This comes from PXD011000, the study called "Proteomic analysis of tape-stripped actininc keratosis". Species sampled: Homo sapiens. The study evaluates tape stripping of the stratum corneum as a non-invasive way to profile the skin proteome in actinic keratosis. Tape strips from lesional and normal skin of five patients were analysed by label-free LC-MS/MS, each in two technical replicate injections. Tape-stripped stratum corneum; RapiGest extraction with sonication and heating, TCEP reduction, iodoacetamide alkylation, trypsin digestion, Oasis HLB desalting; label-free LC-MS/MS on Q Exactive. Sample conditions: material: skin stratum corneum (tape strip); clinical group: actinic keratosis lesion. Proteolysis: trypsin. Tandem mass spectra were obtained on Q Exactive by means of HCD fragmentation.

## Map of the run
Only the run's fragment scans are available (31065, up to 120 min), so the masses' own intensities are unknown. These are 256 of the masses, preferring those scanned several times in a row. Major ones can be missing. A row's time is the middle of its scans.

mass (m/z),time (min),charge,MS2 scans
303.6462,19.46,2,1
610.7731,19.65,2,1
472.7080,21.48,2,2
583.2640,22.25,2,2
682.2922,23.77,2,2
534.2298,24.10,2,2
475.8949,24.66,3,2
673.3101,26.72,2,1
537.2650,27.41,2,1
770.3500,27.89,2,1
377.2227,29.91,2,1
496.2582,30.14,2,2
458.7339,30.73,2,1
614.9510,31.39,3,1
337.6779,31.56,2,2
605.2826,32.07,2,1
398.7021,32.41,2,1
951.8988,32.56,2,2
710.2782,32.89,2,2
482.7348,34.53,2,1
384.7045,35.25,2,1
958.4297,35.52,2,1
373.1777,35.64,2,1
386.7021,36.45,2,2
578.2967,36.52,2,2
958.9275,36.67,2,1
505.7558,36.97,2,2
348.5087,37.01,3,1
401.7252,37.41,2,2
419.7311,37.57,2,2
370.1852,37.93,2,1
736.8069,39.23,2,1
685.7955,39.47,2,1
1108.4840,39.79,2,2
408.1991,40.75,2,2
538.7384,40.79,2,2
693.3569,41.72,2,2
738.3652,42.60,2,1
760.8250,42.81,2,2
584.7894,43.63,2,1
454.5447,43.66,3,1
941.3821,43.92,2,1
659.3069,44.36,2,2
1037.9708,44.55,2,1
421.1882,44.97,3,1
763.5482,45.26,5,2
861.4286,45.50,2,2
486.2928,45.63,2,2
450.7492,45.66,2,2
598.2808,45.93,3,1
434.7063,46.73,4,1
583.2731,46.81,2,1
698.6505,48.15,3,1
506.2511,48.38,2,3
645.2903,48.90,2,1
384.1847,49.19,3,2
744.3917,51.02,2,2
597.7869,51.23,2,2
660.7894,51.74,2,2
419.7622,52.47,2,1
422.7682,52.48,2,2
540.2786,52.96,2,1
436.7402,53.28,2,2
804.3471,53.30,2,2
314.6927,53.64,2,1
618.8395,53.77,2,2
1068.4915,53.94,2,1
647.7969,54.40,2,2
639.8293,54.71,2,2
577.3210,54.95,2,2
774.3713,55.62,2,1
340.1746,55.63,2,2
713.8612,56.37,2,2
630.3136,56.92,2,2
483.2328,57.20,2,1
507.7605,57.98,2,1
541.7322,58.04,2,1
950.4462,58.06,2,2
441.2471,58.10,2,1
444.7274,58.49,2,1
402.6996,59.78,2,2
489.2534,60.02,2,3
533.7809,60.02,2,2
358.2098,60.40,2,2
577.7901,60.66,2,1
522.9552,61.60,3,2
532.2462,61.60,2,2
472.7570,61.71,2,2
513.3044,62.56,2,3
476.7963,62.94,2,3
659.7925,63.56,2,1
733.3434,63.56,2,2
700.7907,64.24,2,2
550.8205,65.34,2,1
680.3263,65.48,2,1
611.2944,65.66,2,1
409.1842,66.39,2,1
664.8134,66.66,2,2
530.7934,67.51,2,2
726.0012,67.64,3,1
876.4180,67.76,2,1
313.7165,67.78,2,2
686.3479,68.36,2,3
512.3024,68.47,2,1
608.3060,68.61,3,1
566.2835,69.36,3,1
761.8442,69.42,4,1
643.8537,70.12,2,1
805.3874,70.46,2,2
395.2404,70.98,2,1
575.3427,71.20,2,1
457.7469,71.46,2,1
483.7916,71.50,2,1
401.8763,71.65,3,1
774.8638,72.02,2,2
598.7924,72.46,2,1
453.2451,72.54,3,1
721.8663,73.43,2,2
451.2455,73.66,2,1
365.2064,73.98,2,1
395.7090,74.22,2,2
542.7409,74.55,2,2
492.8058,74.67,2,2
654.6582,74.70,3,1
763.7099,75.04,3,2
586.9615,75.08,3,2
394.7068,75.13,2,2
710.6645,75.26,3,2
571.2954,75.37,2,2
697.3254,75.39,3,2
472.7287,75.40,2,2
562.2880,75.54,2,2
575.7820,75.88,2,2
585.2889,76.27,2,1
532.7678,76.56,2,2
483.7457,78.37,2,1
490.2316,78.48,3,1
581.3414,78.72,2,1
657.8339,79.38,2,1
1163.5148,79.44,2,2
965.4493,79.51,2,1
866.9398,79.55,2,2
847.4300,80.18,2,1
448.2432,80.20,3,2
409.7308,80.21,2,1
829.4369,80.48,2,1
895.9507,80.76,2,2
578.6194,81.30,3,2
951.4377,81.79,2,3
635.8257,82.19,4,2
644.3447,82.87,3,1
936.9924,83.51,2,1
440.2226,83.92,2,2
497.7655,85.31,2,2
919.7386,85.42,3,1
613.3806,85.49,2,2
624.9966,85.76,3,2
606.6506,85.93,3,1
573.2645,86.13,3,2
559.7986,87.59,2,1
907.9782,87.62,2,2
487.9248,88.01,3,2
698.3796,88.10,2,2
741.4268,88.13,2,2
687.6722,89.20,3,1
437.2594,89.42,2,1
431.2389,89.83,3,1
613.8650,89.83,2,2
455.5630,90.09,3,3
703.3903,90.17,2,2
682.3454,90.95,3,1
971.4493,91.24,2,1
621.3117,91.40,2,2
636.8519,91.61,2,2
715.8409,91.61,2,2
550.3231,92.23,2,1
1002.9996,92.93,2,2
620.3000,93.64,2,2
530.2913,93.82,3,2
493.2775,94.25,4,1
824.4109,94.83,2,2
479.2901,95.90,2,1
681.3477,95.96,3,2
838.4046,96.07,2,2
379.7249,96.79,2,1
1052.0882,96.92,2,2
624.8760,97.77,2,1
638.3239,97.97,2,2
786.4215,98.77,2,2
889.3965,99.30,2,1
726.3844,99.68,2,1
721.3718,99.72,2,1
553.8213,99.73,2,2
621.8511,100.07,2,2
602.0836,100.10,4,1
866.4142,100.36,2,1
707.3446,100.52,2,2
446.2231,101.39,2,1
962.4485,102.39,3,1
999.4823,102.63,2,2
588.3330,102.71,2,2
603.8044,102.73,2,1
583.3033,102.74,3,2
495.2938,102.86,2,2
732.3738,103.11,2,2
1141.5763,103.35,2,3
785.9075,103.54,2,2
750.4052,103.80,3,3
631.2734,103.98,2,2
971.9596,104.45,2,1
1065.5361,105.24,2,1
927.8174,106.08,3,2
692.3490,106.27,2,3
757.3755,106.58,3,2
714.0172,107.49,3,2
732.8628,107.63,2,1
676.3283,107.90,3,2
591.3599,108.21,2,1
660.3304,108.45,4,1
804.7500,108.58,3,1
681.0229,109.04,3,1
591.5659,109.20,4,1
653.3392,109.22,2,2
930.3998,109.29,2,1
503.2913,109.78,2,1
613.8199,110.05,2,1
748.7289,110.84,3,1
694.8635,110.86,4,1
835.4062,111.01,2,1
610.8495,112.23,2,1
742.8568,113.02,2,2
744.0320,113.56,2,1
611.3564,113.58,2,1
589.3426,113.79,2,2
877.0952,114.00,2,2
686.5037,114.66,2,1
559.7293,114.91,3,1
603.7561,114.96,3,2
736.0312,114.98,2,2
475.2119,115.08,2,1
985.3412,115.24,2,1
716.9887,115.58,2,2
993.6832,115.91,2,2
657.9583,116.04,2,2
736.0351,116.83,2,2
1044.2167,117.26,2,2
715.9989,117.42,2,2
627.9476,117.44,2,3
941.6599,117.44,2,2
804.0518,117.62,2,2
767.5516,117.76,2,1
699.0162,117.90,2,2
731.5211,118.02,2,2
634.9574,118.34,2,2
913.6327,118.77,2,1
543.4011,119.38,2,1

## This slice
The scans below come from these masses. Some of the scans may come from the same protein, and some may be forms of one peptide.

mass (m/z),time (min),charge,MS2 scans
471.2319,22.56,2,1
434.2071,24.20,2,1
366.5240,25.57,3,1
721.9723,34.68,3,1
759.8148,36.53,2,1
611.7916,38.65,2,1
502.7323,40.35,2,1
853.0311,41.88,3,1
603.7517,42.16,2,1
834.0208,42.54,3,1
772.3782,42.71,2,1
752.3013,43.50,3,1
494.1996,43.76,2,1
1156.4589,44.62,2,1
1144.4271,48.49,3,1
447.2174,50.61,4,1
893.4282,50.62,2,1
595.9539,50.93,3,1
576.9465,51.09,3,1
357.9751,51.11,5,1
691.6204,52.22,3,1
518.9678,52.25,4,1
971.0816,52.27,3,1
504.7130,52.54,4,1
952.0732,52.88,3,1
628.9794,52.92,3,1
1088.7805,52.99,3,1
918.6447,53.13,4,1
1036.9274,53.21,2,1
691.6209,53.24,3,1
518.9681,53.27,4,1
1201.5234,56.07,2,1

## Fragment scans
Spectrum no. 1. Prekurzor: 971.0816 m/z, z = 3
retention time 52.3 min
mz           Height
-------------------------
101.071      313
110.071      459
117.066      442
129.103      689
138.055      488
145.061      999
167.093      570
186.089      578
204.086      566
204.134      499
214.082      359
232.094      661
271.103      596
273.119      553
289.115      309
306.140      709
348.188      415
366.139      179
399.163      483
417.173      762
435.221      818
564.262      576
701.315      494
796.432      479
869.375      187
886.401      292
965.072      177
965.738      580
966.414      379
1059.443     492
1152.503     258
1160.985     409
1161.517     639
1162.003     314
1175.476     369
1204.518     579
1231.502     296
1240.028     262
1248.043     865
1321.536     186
Leading candidate: SGSGQSSGFGQH[+57.0215]GSGSGQSSGFGQHESGSGK, probability 0.70
Annotation: y2 at 204.134, y4 at 348.188, y5 at 435.221, y6 at 564.262, y7 at 701.315, y9 at 886.401, y19²⁺ at 869.375, y20²⁺ at 966.414, y25²⁺ at 1204.518, y26²⁺ at 1248.043, b2 at 145.061, b3 at 232.094, b4 at 289.115, b5 at 417.173, b13 at 1231.502, y1-H2O at 129.103, b3-H2O at 214.082, b4-H2O at 271.103, b5-H2O at 399.163, a2 at 117.066, precursor-H2O³⁺ at 965.072, internal-GQ at 186.089, internal-SGQ at 273.119, imm. Q at 101.071, imm. H at 110.071

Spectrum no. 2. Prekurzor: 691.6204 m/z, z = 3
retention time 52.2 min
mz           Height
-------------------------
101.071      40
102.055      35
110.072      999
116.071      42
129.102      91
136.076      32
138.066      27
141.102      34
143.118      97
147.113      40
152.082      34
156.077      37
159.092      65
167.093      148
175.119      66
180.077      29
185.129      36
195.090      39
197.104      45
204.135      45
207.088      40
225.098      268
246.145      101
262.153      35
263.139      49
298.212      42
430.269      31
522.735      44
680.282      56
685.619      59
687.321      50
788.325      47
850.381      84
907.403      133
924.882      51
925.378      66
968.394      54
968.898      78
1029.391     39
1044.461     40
Leading candidate: HSSWSEGEEHGYSSGH[+57.0215]SR, probability 0.70
Annotation: y1 at 175.119, y2 at 262.153, y6 at 687.321, y7 at 850.381, y8 at 907.403, y9 at 1044.461, y9²⁺ at 522.735, y12²⁺ at 680.282, y14²⁺ at 788.325, y16²⁺ at 924.882, y17²⁺ at 968.394, b2 at 225.098, b9 at 1029.391, b2-H2O at 207.088, a2 at 197.104, precursor-H2O³⁺ at 685.619, internal-HG-CO at 167.093, internal-HG at 195.090, imm. E at 102.055, imm. H at 110.072, imm. Y at 136.076, imm. W at 159.092, y16²⁺ M+1 at 925.378, y17²⁺ M+1 at 968.898

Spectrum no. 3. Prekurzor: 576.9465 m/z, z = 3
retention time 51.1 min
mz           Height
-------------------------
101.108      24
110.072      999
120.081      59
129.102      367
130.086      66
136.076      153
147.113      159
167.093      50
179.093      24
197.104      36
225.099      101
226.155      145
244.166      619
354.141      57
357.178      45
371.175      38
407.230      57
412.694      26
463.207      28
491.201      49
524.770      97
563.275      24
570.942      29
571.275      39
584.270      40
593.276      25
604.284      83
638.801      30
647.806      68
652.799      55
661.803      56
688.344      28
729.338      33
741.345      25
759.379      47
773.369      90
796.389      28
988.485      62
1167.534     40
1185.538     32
Leading candidate: HSEHIHTQAGSHYPK, probability 0.99
Annotation: y1 at 147.113, y2 at 244.166, y3 at 407.230, y6 at 688.344, y7 at 759.379, y9 at 988.485, y10²⁺ at 563.275, y14²⁺ at 796.389, b2 at 225.099, b3 at 354.141, b4 at 491.201, b5 at 604.284, b6 at 741.345, b6²⁺ at 371.175, b11 at 1185.538, b11²⁺ at 593.276, b12²⁺ at 661.803, y1-H2O at 129.102, y1-NH3 at 130.086, y2-H2O at 226.155, b7-H2O²⁺ at 412.694, b11-H2O at 1167.534, b11-H2O²⁺ at 584.270, b12-H2O²⁺ at 652.799, a2 at 197.104, a4 at 463.207, precursor-H2O³⁺ at 570.942, precursor-NH3³⁺ at 571.275, imm. K at 101.108, imm. H at 110.072, imm. Y at 136.076

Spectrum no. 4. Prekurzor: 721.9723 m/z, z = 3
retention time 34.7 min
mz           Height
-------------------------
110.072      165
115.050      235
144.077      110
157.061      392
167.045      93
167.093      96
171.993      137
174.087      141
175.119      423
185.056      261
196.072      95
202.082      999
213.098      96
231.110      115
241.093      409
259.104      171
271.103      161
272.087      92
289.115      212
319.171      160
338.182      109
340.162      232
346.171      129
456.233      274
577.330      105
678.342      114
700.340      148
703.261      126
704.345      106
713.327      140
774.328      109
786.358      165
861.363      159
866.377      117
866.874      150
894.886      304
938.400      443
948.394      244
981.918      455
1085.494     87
Leading candidate: SNSSGC[+57.0215]GRPQNASSSC[+57.0215]QSHR, probability 0.90
Annotation: y1 at 175.119, y6 at 774.328, y7 at 861.363, y8 at 948.394, y14²⁺ at 786.358, y15²⁺ at 866.377, y16²⁺ at 894.886, y17²⁺ at 938.400, y18²⁺ at 981.918, b2 at 202.082, b3 at 289.115, b2-NH3 at 185.056, b3-H2O at 271.103, b3-NH3 at 272.087, a2 at 174.087, internal-PQN at 340.162, imm. H at 110.072, y15²⁺ M+1 at 866.874

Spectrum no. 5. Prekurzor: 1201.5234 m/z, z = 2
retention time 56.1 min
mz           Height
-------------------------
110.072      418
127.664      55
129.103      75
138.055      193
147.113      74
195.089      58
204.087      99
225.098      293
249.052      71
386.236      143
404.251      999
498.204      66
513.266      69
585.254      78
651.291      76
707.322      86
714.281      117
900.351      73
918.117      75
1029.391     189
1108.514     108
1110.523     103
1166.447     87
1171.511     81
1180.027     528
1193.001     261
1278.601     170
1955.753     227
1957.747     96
Leading candidate: HSSWSEGEEHGYSSGHSRGTVK isolated at M+1, probability 0.90
Annotation: y1 at 147.113, y4 at 404.251, b2 at 225.098, b4 at 498.204, b6 at 714.281, b8 at 900.351, b9 at 1029.391, b10 at 1166.447, y1-H2O at 129.103, y4-H2O at 386.236, internal-HG at 195.089, imm. H at 110.072

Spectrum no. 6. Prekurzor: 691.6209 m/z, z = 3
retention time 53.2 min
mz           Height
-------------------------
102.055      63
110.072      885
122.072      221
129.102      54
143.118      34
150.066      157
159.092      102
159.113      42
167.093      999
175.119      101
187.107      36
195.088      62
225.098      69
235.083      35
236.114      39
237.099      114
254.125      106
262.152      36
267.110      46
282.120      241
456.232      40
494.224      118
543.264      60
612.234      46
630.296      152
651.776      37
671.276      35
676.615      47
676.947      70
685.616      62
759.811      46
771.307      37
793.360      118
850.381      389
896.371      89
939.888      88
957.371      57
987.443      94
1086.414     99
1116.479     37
Leading candidate: H[+57.0215]SSWSEGEEHGYSSGHSR, probability 0.55 / [+57.0215]-HSSWSEGEEHGYSSGHSR, probability 0.35
Same sequence; the site is what is uncertain.
Annotation under the best match: y1 at 175.119, y2 at 262.152, y4 at 456.232, y5 at 543.264, y6 at 630.296, y7 at 793.360, y8 at 850.381, y9 at 987.443, y9²⁺ at 494.224, y10 at 1116.479, y12²⁺ at 651.776, y14²⁺ at 759.811, y16²⁺ at 896.371, y17²⁺ at 939.888, b2 at 282.120, b6 at 771.307, b8 at 957.371, b9 at 1086.414, b10²⁺ at 612.234, a1 at 167.093, a2 at 254.125, precursor-H2O³⁺ at 685.616, internal-HG at 195.088, internal-HS at 225.098, internal-EH at 267.110, imm. E at 102.055, imm. H at 110.072, imm. W at 159.092

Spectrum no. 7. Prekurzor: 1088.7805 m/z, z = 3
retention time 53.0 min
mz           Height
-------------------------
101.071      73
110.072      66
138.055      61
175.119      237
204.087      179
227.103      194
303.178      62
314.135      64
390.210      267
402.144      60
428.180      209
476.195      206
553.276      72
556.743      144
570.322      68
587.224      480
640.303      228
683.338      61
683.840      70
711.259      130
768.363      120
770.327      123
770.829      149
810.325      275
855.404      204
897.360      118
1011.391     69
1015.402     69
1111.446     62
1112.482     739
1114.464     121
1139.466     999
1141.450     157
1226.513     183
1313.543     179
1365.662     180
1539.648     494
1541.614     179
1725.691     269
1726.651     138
Leading candidate: [+57.0215]-GGQGHGC[+57.0215]VSGGQPSGC[+57.0215]GQPESNPC[+57.0215]SQSYSQR, probability 0.40 / GGQGH[+57.0215]GC[+57.0215]VSGGQPSGC[+57.0215]GQPESNPC[+57.0215]SQSYSQR, probability 0.25
Same sequence; the site is what is uncertain.
Annotation under the best match: y1 at 175.119, y2 at 303.178, y3 at 390.210, y4 at 553.276, y5 at 640.303, y6 at 768.363, y7 at 855.404, y9 at 1112.482, y9²⁺ at 556.743, y10 at 1226.513, y11 at 1313.543, y13 at 1539.648, y13²⁺ at 770.327, b7 at 711.259, b8 at 810.325, b9 at 897.360, b11 at 1011.391, b12 at 1139.466, b18 at 1725.691, b5-H2O at 476.195, internal-PE at 227.103, internal-PES at 314.135, internal-PSGC[+57.0215] at 402.144, internal-PESN at 428.180, internal-PSGC[+57.0215]GQ at 587.224, imm. Q at 101.071, imm. H at 110.072, y13²⁺ M+1 at 770.829

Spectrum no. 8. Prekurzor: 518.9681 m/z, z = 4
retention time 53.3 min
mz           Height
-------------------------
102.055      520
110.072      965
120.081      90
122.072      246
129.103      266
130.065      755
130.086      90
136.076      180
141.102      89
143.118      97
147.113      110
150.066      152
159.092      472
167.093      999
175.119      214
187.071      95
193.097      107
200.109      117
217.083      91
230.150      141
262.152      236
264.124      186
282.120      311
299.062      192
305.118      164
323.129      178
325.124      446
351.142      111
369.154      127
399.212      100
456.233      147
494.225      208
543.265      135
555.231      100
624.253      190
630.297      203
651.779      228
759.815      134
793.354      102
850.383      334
Leading candidate: [+57.0215]-HSSWSEGEEHGYSSGHSR, probability 0.60 / H[+57.0215]SSWSEGEEHGYSSGHSR, probability 0.15
Same sequence; the site is what is uncertain.
Annotation under the best match: y1 at 175.119, y2 at 262.152, y3 at 399.212, y3²⁺ at 200.109, y4 at 456.233, y5 at 543.265, y6 at 630.297, y7 at 793.354, y8 at 850.383, y9²⁺ at 494.225, y12²⁺ at 651.779, y14²⁺ at 759.815, b2 at 282.120, b3 at 369.154, b4 at 555.231, b3-H2O at 351.142, b5-H2O at 624.253, a1 at 167.093, internal-EG at 187.071, internal-SE at 217.083, imm. E at 102.055, imm. H at 110.072, imm. Y at 136.076, imm. W at 159.092

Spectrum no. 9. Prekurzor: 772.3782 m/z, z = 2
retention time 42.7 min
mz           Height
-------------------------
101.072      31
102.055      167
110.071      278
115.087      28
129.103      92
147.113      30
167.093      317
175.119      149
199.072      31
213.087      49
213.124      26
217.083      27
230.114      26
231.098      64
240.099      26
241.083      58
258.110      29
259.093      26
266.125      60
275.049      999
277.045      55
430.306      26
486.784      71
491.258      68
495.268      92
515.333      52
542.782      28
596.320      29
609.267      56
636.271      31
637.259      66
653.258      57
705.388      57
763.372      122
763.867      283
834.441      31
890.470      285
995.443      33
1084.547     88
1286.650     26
Leading candidate: QETTH[+57.0215]GQTINTTR, probability 0.75
Annotation: y1 at 175.119, y4 at 491.258, y6 at 705.388, y8 at 890.470, y9 at 1084.547, y9²⁺ at 542.782, y11 at 1286.650, b2 at 258.110, b2-H2O at 240.099, b2-NH3 at 241.083, b5-H2O at 636.271, b5-NH3 at 637.259, a1 at 101.072, a2 at 230.114, precursor-H2O²⁺ at 763.372, precursor-NH3²⁺ at 763.867, internal-ET-H2O at 213.087, internal-ET at 231.098, imm. E at 102.055, imm. H at 110.071

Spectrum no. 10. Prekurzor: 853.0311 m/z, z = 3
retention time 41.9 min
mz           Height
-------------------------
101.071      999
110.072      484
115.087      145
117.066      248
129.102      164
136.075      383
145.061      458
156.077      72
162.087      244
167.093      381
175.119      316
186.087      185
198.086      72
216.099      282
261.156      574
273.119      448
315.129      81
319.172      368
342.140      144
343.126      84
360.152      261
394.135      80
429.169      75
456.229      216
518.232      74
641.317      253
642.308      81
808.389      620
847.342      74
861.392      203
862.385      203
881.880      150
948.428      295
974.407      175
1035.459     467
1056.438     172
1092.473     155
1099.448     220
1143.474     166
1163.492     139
Leading candidate: SGQSSYGQH[+57.0215]SSGSSQSSGYGQHGSR, probability 0.65
Annotation: y1 at 175.119, y3 at 319.172, y4 at 456.229, y6 at 641.317, y8 at 861.392, y9 at 948.428, y10 at 1035.459, y10²⁺ at 518.232, y17²⁺ at 881.880, y19²⁺ at 974.407, y21²⁺ at 1099.448, b2 at 145.061, b3 at 273.119, b4 at 360.152, b11 at 1163.492, b4-H2O at 342.140, b4-NH3 at 343.126, b5-H2O at 429.169, a2 at 117.066, precursor-NH3³⁺ at 847.342, internal-GQ at 186.087, internal-QS-H2O at 198.086, internal-QS at 216.099, imm. Q at 101.071, imm. H at 110.072, imm. Y at 136.075

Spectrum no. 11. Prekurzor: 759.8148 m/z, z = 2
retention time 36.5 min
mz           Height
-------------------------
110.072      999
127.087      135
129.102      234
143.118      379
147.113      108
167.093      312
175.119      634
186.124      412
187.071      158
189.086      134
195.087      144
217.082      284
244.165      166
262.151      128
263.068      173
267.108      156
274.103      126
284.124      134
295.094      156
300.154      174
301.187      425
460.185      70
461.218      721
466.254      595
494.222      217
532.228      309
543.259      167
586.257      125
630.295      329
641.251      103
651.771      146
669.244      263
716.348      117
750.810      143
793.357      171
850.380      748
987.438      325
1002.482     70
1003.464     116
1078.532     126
Leading candidate: SEGEEHGYSSGHSR, probability 0.99
Annotation: y1 at 175.119, y2 at 262.151, y5 at 543.259, y6 at 630.295, y7 at 793.357, y8 at 850.380, y9 at 987.438, y9²⁺ at 494.222, y12²⁺ at 651.771, b2 at 217.082, b3 at 274.103, b6 at 669.244, a2 at 189.086, a6 at 641.251, precursor-H2O²⁺ at 750.810, internal-HG-CO at 167.093, internal-EG at 187.071, internal-HG at 195.087, internal-EH at 267.108, imm. H at 110.072

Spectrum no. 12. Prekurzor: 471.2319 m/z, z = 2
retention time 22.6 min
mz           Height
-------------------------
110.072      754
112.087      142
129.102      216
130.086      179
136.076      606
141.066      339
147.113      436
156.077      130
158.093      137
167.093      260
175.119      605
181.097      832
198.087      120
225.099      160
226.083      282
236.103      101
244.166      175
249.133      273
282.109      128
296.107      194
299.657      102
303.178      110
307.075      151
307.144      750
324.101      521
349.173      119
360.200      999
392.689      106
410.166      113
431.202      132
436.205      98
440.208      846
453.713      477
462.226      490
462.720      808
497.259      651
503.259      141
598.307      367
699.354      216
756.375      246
Leading candidate: [+57.0215]-QGTTHGQR, probability 0.85
Annotation: y1 at 175.119, y2 at 303.178, y3 at 360.200, y4 at 497.259, y4²⁺ at 249.133, y5 at 598.307, y5²⁺ at 299.657, y6 at 699.354, y7 at 756.375, b2-H2O at 225.099, b2-NH3 at 226.083, a1 at 158.093, precursor-H2O²⁺ at 462.226, precursor-NH3²⁺ at 462.720, imm. H at 110.072, imm. R-NH3 at 112.087

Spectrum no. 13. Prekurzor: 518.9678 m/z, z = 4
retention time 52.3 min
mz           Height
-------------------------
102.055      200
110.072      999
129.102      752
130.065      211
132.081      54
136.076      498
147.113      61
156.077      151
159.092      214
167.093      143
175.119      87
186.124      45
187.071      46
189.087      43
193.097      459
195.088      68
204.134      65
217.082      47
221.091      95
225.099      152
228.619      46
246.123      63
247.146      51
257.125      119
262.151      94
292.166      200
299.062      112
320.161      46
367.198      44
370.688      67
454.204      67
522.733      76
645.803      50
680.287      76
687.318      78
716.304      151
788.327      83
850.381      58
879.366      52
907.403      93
Leading candidate: HSSWSEGEEHGYSSGH[+57.0215]SR, probability 0.70
Annotation: y1 at 175.119, y2 at 262.151, y3²⁺ at 228.619, y6 at 687.318, y7 at 850.381, y8 at 907.403, y8²⁺ at 454.204, y9²⁺ at 522.733, y12²⁺ at 680.287, y14²⁺ at 788.327, b2 at 225.099, internal-HG-CO at 167.093, internal-EG at 187.071, internal-SE-CO at 189.087, internal-GY-CO at 193.097, internal-HG at 195.088, internal-SE at 217.082, internal-GY at 221.091, imm. E at 102.055, imm. H at 110.072, imm. Y at 136.076, imm. W at 159.092

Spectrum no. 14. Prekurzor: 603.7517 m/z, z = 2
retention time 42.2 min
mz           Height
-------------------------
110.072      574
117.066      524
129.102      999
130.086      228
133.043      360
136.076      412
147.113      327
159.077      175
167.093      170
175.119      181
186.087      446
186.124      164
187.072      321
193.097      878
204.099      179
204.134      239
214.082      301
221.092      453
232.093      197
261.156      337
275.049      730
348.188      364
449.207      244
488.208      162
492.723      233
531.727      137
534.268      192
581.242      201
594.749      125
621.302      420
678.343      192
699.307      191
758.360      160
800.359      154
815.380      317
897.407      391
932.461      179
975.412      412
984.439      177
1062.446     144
Leading candidate: [+57.0215]-SSC[+57.0215]GHSWSGGK, probability 0.85
Annotation: y1 at 147.113, y2 at 204.134, y3 at 261.156, y4 at 348.188, y5 at 534.268, y6 at 621.302, y7 at 758.360, y8 at 815.380, y9 at 975.412, y9²⁺ at 488.208, y10 at 1062.446, y10²⁺ at 531.727, b2 at 232.093, y1-H2O at 129.102, y1-NH3 at 130.086, y2-H2O at 186.124, b2-H2O at 214.082, a1 at 117.066, a2 at 204.099, precursor-H2O²⁺ at 594.749, imm. H at 110.072, imm. C(cam) at 133.043

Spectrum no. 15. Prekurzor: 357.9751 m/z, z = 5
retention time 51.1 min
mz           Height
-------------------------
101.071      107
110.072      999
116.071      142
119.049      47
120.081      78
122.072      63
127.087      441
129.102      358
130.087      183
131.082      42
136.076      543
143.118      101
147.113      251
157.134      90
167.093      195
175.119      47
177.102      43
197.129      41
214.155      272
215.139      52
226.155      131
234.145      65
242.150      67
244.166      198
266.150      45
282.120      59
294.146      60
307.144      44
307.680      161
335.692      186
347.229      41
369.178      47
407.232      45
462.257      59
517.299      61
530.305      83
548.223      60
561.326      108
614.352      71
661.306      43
Leading candidate: [+57.0215]-HSEHIHTQAGSHYPK, probability 0.30 / H[+57.0215]SEHIHTQAGSHYPK, probability 0.10
Same sequence; the site is what is uncertain.
Annotation under the best match: y1 at 147.113, y2 at 244.166, y3 at 407.232, b2 at 282.120, b4 at 548.223, b5 at 661.306, y1-H2O at 129.102, y1-NH3 at 130.087, y2-H2O at 226.155, a1 at 167.093, imm. Q at 101.071, imm. H at 110.072, imm. Y at 136.076

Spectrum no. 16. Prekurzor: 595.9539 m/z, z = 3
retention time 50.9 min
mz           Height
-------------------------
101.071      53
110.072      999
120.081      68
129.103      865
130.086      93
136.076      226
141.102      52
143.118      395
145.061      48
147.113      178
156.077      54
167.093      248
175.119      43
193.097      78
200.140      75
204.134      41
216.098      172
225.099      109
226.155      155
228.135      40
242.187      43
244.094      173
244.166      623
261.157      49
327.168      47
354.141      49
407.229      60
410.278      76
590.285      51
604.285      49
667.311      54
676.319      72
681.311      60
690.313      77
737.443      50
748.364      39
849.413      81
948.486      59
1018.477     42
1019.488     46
Leading candidate: HSEHIHTQAGSH[+57.0215]YPK, probability 0.20 / HSEHIH[+57.0215]TQAGSHYPK, probability 0.15
Same sequence; the site is what is uncertain.
Annotation under the best match: y1 at 147.113, y2 at 244.166, y3 at 407.229, b2 at 225.099, b3 at 354.141, b5 at 604.285, b12²⁺ at 690.313, y1-H2O at 129.103, y1-NH3 at 130.086, y2-H2O at 226.155, b12-H2O²⁺ at 681.311, internal-GS at 145.061, internal-AGS at 216.098, imm. Q at 101.071, imm. H at 110.072, imm. Y at 136.076

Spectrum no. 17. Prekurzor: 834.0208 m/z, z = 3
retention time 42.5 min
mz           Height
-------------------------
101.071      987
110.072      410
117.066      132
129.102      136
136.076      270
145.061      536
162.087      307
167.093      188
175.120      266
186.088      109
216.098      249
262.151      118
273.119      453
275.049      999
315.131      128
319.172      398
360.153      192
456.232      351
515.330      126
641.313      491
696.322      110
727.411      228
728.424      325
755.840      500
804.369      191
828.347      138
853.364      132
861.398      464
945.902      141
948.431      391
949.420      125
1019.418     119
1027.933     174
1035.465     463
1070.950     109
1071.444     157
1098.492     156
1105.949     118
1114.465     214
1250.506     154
Leading candidate: SGQSSYGQHSSGSSQSSGYGQHGSR, probability 0.99
Annotation: y1 at 175.120, y2 at 262.151, y3 at 319.172, y4 at 456.232, y6 at 641.313, y7 at 804.369, y8 at 861.398, y9 at 948.431, y10 at 1035.465, y17²⁺ at 853.364, y19²⁺ at 945.902, y21²⁺ at 1070.950, y22²⁺ at 1114.465, b2 at 145.061, b3 at 273.119, b4 at 360.153, b10 at 1019.418, b13 at 1250.506, y22-NH3²⁺ at 1105.949, a2 at 117.066, precursor-NH3³⁺ at 828.347, internal-GQ at 186.088, internal-QS at 216.098, imm. Q at 101.071, imm. H at 110.072, imm. Y at 136.076, y21²⁺ M+1 at 1071.444

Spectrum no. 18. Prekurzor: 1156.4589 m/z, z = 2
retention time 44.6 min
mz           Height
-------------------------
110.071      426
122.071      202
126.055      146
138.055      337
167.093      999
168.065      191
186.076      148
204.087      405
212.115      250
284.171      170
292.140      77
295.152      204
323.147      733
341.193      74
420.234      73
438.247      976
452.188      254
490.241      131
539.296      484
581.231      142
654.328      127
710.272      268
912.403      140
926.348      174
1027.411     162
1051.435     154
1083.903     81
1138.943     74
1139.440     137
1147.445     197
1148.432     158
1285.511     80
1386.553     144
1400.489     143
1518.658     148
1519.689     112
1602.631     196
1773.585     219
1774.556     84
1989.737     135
Leading candidate: [+57.0215]-HQEEESETEEDEEDTPGHK, probability 0.50 / H[+57.0215]QEEESETEEDEEDTPGHK, probability 0.20
Same sequence; the site is what is uncertain.
Annotation under the best match: y2 at 284.171, y3 at 341.193, y4 at 438.247, y5 at 539.296, y6 at 654.328, y8 at 912.403, y11 at 1285.511, y12 at 1386.553, y14 at 1602.631, y17 at 1989.737, b2 at 323.147, b3 at 452.188, b4 at 581.231, b5 at 710.272, b7 at 926.348, b8 at 1027.411, b11 at 1400.489, b14 at 1773.585, y4-H2O at 420.234, y10-NH3 at 1139.440, a1 at 167.093, a2 at 295.152, precursor-H2O²⁺ at 1147.445, internal-PGH at 292.140, imm. H at 110.071

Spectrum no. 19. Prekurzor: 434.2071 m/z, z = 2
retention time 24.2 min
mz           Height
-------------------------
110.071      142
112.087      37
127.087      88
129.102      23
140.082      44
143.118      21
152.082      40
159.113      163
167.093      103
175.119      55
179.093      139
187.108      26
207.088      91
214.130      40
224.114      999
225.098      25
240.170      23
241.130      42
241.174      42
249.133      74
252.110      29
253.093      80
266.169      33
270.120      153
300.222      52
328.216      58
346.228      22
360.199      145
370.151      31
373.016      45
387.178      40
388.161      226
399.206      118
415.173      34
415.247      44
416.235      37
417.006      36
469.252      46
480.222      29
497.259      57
Leading candidate: [-17.0265]-QGTTHGQR, probability 0.45
Annotation: y1 at 175.119, y3 at 360.199, y4 at 497.259, y4²⁺ at 249.133, y4-NH3 at 480.222, imm. H at 110.071, imm. R-NH3 at 112.087

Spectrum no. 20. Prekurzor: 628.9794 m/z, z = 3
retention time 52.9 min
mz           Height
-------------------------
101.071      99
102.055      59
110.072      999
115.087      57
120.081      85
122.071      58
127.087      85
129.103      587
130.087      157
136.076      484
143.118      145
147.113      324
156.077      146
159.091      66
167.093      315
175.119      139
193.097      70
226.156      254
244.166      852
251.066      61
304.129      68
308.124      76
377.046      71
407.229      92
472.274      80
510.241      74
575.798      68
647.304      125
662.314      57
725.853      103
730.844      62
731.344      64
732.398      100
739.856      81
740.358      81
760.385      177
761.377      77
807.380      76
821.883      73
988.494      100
Against scan 3, the neutral mass is about 156.10 Da heavier. Shared peaks include scan 3's y1, y2, y3 and y9. Moved by the same mass, divided by the ion's charge: that scan's b3 to 510.241 (b4 here), b4 to 647.304 (b5 here), b5 to 760.385 (b6 here), b12²⁺ to 739.856 (b13²⁺ here).
Leading candidate: RHSEHIHTQAGSHYPK, probability 0.90
Annotation: y1 at 147.113, y2 at 244.166, y3 at 407.229, y9 at 988.494, b4 at 510.241, b5 at 647.304, b6 at 760.385, b13²⁺ at 739.856, y1-H2O at 129.103, y1-NH3 at 130.087, y2-H2O at 226.156, b12-H2O²⁺ at 662.314, b13-H2O²⁺ at 730.844, b13-NH3²⁺ at 731.344, imm. Q at 101.071, imm. E at 102.055, imm. H at 110.072, imm. Y at 136.076, b13²⁺ M+1 at 740.358

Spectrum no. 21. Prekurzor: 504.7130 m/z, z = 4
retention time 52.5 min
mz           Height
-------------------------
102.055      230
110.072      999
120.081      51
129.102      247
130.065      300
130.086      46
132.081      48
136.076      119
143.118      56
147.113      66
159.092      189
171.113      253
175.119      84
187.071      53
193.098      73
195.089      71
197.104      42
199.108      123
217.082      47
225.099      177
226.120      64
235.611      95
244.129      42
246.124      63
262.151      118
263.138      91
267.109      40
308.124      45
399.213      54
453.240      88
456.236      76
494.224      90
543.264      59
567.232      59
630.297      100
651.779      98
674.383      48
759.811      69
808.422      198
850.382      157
Against scan 11, the neutral mass is about 497.21 Da heavier. The peaks in common include that scan's y1, y2, y5, y6, y8, y9²⁺ and y12²⁺.
Leading candidate: HSSWSEGEEHGYSSGHSR, probability 0.99
Annotation: y1 at 175.119, y2 at 262.151, y3 at 399.213, y4 at 456.236, y5 at 543.264, y6 at 630.297, y8 at 850.382, y9²⁺ at 494.224, y12²⁺ at 651.779, y14²⁺ at 759.811, b2 at 225.099, b5-H2O at 567.232, a2 at 197.104, internal-EG at 187.071, internal-HG at 195.089, internal-SE at 217.082, internal-EH at 267.109, internal-GYS at 308.124, imm. E at 102.055, imm. H at 110.072, imm. Y at 136.076, imm. W at 159.092

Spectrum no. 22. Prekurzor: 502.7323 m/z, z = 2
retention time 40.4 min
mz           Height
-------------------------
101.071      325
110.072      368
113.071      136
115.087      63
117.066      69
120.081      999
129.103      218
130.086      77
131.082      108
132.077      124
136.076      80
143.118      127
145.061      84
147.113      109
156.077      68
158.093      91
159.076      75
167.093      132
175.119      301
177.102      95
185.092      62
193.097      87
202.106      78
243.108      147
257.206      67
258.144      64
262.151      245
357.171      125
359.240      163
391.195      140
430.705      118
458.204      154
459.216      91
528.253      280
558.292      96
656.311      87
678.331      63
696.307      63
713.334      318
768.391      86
Leading candidate: SGFGQHESR, probability 0.99
Annotation: y1 at 175.119, y2 at 262.151, y3 at 391.195, y4 at 528.253, y5 at 656.311, y6 at 713.334, y6²⁺ at 357.171, y7²⁺ at 430.705, y8²⁺ at 459.216, b2 at 145.061, y1-NH3 at 158.093, y6-NH3 at 696.307, a2 at 117.066, imm. Q at 101.071, imm. H at 110.072, imm. F at 120.081

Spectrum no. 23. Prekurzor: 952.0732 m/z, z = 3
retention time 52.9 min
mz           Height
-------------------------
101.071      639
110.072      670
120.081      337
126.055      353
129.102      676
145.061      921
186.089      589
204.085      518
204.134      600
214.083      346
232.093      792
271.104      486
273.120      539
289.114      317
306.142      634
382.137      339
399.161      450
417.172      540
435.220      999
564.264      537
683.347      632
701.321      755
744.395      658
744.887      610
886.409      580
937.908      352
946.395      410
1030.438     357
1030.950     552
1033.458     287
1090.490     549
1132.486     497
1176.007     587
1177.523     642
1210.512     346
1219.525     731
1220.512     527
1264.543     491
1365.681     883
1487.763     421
Leading candidate: SGSGQSSGFGQHGSGSGQSSGFGQHESGSGK, probability 0.99
Annotation: y2 at 204.134, y5 at 435.220, y6 at 564.264, y7 at 701.321, y9 at 886.409, y10 at 1033.458, y11 at 1090.490, y12 at 1177.523, y13 at 1264.543, y20²⁺ at 937.908, y22²⁺ at 1030.438, y24²⁺ at 1132.486, y25²⁺ at 1176.007, y26²⁺ at 1219.525, b2 at 145.061, b3 at 232.093, b4 at 289.114, b5 at 417.172, b26²⁺ at 1210.512, y1-H2O at 129.102, b3-H2O at 214.083, b4-H2O at 271.104, b5-H2O at 399.161, precursor-NH3³⁺ at 946.395, internal-GQ at 186.089, internal-SGQ at 273.120, imm. Q at 101.071, imm. H at 110.072, imm. F at 120.081

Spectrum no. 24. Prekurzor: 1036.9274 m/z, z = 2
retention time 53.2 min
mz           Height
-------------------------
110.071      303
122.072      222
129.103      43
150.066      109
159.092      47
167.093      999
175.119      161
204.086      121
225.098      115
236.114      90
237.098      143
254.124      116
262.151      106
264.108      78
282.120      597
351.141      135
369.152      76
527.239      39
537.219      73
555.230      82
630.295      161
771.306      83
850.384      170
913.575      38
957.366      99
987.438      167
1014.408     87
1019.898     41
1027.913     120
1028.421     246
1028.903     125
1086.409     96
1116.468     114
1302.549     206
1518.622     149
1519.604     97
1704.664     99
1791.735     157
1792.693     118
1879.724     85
Compared with scan 21, this peptide measures about 57.02 Da heavier. Shared peaks include scan 21's y1, y2, y6 and y8. Moved by the same mass: that scan's b2 to 282.120.
Leading candidate: [+57.0215]-HSSWSEGEEHGYSSGHSR, probability 0.55 / H[+57.0215]SSWSEGEEHGYSSGHSR, probability 0.15
Same sequence; the site is what is uncertain.
Annotation under the best match: y1 at 175.119, y2 at 262.151, y6 at 630.295, y8 at 850.384, y9 at 987.438, y12 at 1302.549, y14 at 1518.622, y16 at 1791.735, b2 at 282.120, b3 at 369.152, b4 at 555.230, b6 at 771.306, b8 at 957.366, b9 at 1086.409, b2-H2O at 264.108, b3-H2O at 351.141, b4-H2O at 537.219, a1 at 167.093, a2 at 254.124, a4 at 527.239, precursor-H2O²⁺ at 1027.913, precursor-NH3²⁺ at 1028.421, internal-HS at 225.098, imm. H at 110.071, imm. W at 159.092

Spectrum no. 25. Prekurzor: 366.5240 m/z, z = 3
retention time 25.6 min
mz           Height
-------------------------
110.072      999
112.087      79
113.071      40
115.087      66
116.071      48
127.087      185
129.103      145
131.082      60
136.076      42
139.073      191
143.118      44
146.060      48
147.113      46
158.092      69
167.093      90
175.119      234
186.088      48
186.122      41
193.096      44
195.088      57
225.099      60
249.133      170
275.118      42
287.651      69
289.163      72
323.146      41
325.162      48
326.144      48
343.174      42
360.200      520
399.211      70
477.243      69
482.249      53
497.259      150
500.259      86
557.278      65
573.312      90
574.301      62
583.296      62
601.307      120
Relative to scan 12, this peptide measures about 156.10 Da heavier. Shared peaks include scan 12's y1, y3, y4 and y4²⁺.
Leading candidate: [+57.0215]-RQGTTHGQR, probability 0.70
Annotation: y1 at 175.119, y3 at 360.200, y4 at 497.259, y4²⁺ at 249.133, b3 at 399.211, b4 at 500.259, b5 at 601.307, y1-NH3 at 158.092, y3-NH3 at 343.174, b2-NH3 at 325.162, b4-H2O at 482.249, b5-H2O at 583.296, a5 at 573.312, internal-HG-CO at 167.093, internal-QG at 186.088, internal-HG at 195.088, internal-HGQ at 323.146, imm. H at 110.072, imm. R-NH3 at 112.087

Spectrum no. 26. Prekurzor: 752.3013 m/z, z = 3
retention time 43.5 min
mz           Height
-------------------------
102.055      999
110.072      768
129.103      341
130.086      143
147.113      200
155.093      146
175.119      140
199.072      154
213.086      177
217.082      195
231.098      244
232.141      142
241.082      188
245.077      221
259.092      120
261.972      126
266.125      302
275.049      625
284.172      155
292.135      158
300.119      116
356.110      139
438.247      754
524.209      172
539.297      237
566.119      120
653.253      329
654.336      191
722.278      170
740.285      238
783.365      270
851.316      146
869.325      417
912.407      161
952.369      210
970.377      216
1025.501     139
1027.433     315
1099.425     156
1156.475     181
Leading candidate: HQEEESETEEDEEDTPGHK, probability 0.99
Annotation: y1 at 147.113, y2 at 284.172, y4 at 438.247, y5 at 539.297, y7 at 783.365, y8 at 912.407, y9 at 1027.433, y10 at 1156.475, b2 at 266.125, b4 at 524.209, b5 at 653.253, b6 at 740.285, b7 at 869.325, b8 at 970.377, b9 at 1099.425, y1-H2O at 129.103, y1-NH3 at 130.086, b6-H2O at 722.278, b7-H2O at 851.316, b8-H2O at 952.369, internal-ES-H2O at 199.072, internal-ET-H2O at 213.086, internal-ES at 217.082, internal-ET at 231.098, internal-EE-H2O at 241.082, internal-ED at 245.077, internal-EE at 259.092, imm. E at 102.055, imm. H at 110.072

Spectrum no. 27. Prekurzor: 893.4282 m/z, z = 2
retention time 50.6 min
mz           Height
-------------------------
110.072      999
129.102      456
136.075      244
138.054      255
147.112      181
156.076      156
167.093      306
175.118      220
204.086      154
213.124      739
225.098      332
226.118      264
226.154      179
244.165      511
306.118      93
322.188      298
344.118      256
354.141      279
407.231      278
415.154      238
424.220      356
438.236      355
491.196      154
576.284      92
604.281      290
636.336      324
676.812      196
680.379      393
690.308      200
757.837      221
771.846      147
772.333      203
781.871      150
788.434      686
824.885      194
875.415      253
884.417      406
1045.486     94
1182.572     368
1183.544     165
Relative to scan 3, this peptide measures about 57.02 Da heavier. Shared peaks include that scan's b2, b3, b4, b5, y1, y2 and y3. Moved by the same mass, divided by the ion's charge: scan 3's b12²⁺ to 690.308, y9 to 1045.486, y14²⁺ to 824.885.
Leading candidate: HSEHIHTQAGSH[+57.0215]YPK, probability 0.60 / HSEHIH[+57.0215]TQAGSHYPK, probability 0.05
Same sequence; the site is what is uncertain.
Annotation under the best match: y1 at 147.112, y2 at 244.165, y3 at 407.231, y9 at 1045.486, y10 at 1182.572, y14²⁺ at 824.885, b2 at 225.098, b3 at 354.141, b4 at 491.196, b5 at 604.281, b12²⁺ at 690.308, b13²⁺ at 771.846, y1-H2O at 129.102, y2-H2O at 226.154, a5 at 576.284, precursor-H2O²⁺ at 884.417, imm. H at 110.072, imm. Y at 136.075

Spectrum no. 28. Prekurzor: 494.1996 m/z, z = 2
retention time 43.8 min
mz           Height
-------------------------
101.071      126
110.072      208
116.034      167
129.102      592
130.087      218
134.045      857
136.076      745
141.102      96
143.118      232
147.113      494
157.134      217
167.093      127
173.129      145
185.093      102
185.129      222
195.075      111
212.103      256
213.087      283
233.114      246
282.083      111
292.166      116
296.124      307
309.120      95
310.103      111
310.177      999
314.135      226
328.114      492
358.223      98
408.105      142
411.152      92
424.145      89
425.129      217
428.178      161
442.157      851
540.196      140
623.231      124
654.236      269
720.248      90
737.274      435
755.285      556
Leading candidate: NPDDPDTVD, probability 0.99
Annotation: y1 at 134.045, y2 at 233.114, b2 at 212.103, b4 at 442.157, b6 at 654.236, b7 at 755.285, y1-H2O at 116.034, b2-NH3 at 195.075, b3-H2O at 309.120, b3-NH3 at 310.103, b4-H2O at 424.145, b4-NH3 at 425.129, b7-H2O at 737.274, internal-PDT-H2O at 296.124, internal-PDT at 314.135, internal-PDD at 328.114, internal-PDDPD at 540.196

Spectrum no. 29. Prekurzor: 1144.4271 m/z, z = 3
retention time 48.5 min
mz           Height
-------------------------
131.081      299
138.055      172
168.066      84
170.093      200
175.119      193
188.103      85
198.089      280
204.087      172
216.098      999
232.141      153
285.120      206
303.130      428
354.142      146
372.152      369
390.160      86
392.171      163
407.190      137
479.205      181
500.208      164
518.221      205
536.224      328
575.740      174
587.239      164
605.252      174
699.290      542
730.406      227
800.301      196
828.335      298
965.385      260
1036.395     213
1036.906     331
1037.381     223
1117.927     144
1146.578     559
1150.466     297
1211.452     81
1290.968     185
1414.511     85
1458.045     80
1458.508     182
Leading candidate: [+57.0215]-TGSSQSSC[+57.0215]C[+57.0215]GQYGSGGSQSC[+57.0215]SNGQHEYGSC[+57.0215]GR, probability 0.40
Annotation: y1 at 175.119, y2 at 232.141, y3 at 392.171, y4 at 479.205, y5 at 536.224, y6 at 699.290, y7 at 828.335, y8 at 965.385, y10 at 1150.466, y10²⁺ at 575.740, y20²⁺ at 1036.395, y21²⁺ at 1117.927, b2 at 216.098, b3 at 303.130, b4 at 390.160, b5 at 518.221, b6 at 605.252, b2-H2O at 198.089, b3-H2O at 285.120, b4-H2O at 372.152, b5-H2O at 500.208, b6-H2O at 587.239, a1 at 131.081, a2 at 188.103

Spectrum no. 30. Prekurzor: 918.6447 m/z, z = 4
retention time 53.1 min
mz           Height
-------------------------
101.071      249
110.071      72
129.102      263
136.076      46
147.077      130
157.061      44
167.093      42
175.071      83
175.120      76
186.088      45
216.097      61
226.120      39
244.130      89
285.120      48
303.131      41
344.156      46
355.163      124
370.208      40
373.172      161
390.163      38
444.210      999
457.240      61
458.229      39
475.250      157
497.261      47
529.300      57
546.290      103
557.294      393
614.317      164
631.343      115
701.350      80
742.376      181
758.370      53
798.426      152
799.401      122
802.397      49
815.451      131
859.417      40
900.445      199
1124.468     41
Leading candidate: SSQSNYGQHGSGSSQSSGYGQHGSSSGQTTGFGQH[+57.0215]R, probability 0.20 / SSQSNYGQH[+57.0215]GSGSSQSSGYGQHGSSSGQTTGFGQHR, probability 0.05 / SSQSNYGQHGSGSSQSSGYGQH[+57.0215]GSSSGQTTGFGQHR, probability 0.05
Same sequence; the site is what is uncertain.
Annotation under the best match: y1 at 175.120, y3 at 497.261, y5 at 701.350, y6 at 758.370, y7 at 859.417, b2 at 175.071, b3 at 303.131, b4 at 390.163, b2-H2O at 157.061, b3-H2O at 285.120, b23-H2O²⁺ at 1124.468, a2 at 147.077, imm. Q at 101.071, imm. H at 110.071, imm. Y at 136.076

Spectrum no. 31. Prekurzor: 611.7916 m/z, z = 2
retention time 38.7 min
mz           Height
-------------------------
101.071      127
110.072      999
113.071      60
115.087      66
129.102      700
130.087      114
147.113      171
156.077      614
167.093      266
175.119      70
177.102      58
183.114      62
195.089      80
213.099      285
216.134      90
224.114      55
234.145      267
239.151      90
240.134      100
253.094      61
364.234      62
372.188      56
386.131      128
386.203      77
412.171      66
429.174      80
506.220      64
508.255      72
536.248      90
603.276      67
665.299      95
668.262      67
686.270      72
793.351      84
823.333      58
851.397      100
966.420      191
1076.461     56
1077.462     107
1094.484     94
Leading candidate: KQDGEC[+57.0215]GTLSK, probability 0.99
Annotation: y1 at 147.113, y2 at 234.145, y8 at 851.397, y9 at 966.420, y10 at 1094.484, b3 at 372.188, b10 at 1076.461, y1-H2O at 129.102, y1-NH3 at 130.087, y2-H2O at 216.134, y10-NH3 at 1077.462, b2-H2O at 239.151, b2-NH3 at 240.134, precursor-NH3²⁺ at 603.276, imm. Q at 101.071

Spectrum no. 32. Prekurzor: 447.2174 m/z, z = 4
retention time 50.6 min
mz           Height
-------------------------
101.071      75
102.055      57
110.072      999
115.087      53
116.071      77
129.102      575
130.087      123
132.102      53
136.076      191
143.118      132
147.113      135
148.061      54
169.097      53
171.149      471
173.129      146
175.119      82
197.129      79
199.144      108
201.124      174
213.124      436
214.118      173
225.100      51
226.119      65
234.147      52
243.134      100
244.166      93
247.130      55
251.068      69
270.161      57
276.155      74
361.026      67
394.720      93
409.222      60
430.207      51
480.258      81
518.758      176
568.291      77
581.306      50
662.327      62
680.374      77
Leading candidate: HSEHIHTQAGSH[+57.0215]YPK, probability 0.10 / HSEHIH[+57.0215]TQAGSHYPK, probability 0.10 / HSEH[+57.0215]IHTQAGSHYPK, probability 0.10
Same sequence; the site is what is uncertain.
Annotation under the best match: y1 at 147.113, y2 at 244.166, b2 at 225.100, y1-H2O at 129.102, y1-NH3 at 130.087, internal-IHTQ at 480.258, imm. Q at 101.071, imm. E at 102.055, imm. H at 110.072, imm. Y at 136.076

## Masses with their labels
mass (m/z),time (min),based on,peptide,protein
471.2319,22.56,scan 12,[+57.0215]-QGTTHGQR,FLG2
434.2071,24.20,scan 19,[-17.0265]-QGTTHGQR (only a guess),"FLG2, if the peptide is right"
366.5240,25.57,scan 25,[+57.0215]-RQGTTHGQR (uncertain),"FLG2, if the peptide is right"
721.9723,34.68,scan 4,SNSSGC[+57.0215]GRPQNASSSC[+57.0215]QSHR,FLG2
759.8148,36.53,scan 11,SEGEEHGYSSGHSR,FLG2
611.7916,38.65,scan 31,KQDGEC[+57.0215]GTLSK,FLG2
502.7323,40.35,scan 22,SGFGQHESR,FLG2
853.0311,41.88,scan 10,SGQSSYGQH[+57.0215]SSGSSQSSGYGQHGSR (uncertain),"FLG2, if the peptide is right"
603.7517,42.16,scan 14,[+57.0215]-SSC[+57.0215]GHSWSGGK,FLG2
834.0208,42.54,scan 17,SGQSSYGQHSSGSSQSSGYGQHGSR,FLG2
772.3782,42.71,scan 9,QETTH[+57.0215]GQTINTTR (uncertain),"FLG2, if the peptide is right"
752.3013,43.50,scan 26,HQEEESETEEDEEDTPGHK,FLG2
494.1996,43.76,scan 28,NPDDPDTVD,FLG2
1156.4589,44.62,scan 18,[+57.0215]-HQEEESETEEDEEDTPGHK (uncertain),"FLG2, if the peptide is right"
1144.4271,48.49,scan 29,[+57.0215]-TGSSQSSC[+57.0215]C[+57.0215]GQYGSGGSQSC[+57.0215]SNGQHEYGSC[+57.0215]GR (only a guess),"FLG2, if the peptide is right"
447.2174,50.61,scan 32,HSEHIHTQAGSH[+57.0215]YPK (only a guess),"FLG2, if the peptide is right"
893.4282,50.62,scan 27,HSEHIHTQAGSH[+57.0215]YPK (uncertain),"FLG2, if the peptide is right"
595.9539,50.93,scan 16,HSEHIHTQAGSH[+57.0215]YPK (only a guess),"FLG2, if the peptide is right"
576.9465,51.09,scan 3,HSEHIHTQAGSHYPK,FLG2
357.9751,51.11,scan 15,[+57.0215]-HSEHIHTQAGSHYPK (only a guess),"FLG2, if the peptide is right"
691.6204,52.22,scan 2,HSSWSEGEEHGYSSGH[+57.0215]SR (uncertain),"FLG2, if the peptide is right"
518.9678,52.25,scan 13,HSSWSEGEEHGYSSGH[+57.0215]SR (uncertain),"FLG2, if the peptide is right"
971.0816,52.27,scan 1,SGSGQSSGFGQH[+57.0215]GSGSGQSSGFGQHESGSGK (uncertain),"FLG2, if the peptide is right"
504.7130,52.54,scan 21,HSSWSEGEEHGYSSGHSR,FLG2
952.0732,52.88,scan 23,SGSGQSSGFGQHGSGSGQSSGFGQHESGSGK,FLG2
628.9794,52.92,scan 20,RHSEHIHTQAGSHYPK,FLG2
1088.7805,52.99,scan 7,[+57.0215]-GGQGHGC[+57.0215]VSGGQPSGC[+57.0215]GQPESNPC[+57.0215]SQSYSQR (only a guess),"FLG2, if the peptide is right"
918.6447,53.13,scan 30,SSQSNYGQHGSGSSQSSGYGQHGSSSGQTTGFGQH[+57.0215]R (only a guess),"FLG2, if the peptide is right"
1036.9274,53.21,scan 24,[+57.0215]-HSSWSEGEEHGYSSGHSR (uncertain),"FLG2, if the peptide is right"
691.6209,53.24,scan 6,H[+57.0215]SSWSEGEEHGYSSGHSR (site uncertain),FLG2
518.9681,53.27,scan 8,[+57.0215]-HSSWSEGEEHGYSSGHSR (uncertain),"FLG2, if the peptide is right"
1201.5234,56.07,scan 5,HSSWSEGEEHGYSSGHSRGTVK isolated at M+1,FLG2

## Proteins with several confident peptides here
- Scans 3, 4, 5, 6, 11, 12, 14, 17, 20, 21, 22, 23, 26, 28 and 31: 14 peptides of Filaggrin-2 (FLG2, Q5D862). These scans cover residues 20-30, 47-55, 108-126, 131-152, 184-194, 283-302, 529-537, 613-637, 953-983, 1287-1302 and 1311-1318 of its 2391 residues. Scans 1, 2, 7, 8, 9, 10, 13, 15, 16, 18, 19, 24, 25, 27, 29, 30 and 32 may belong here too.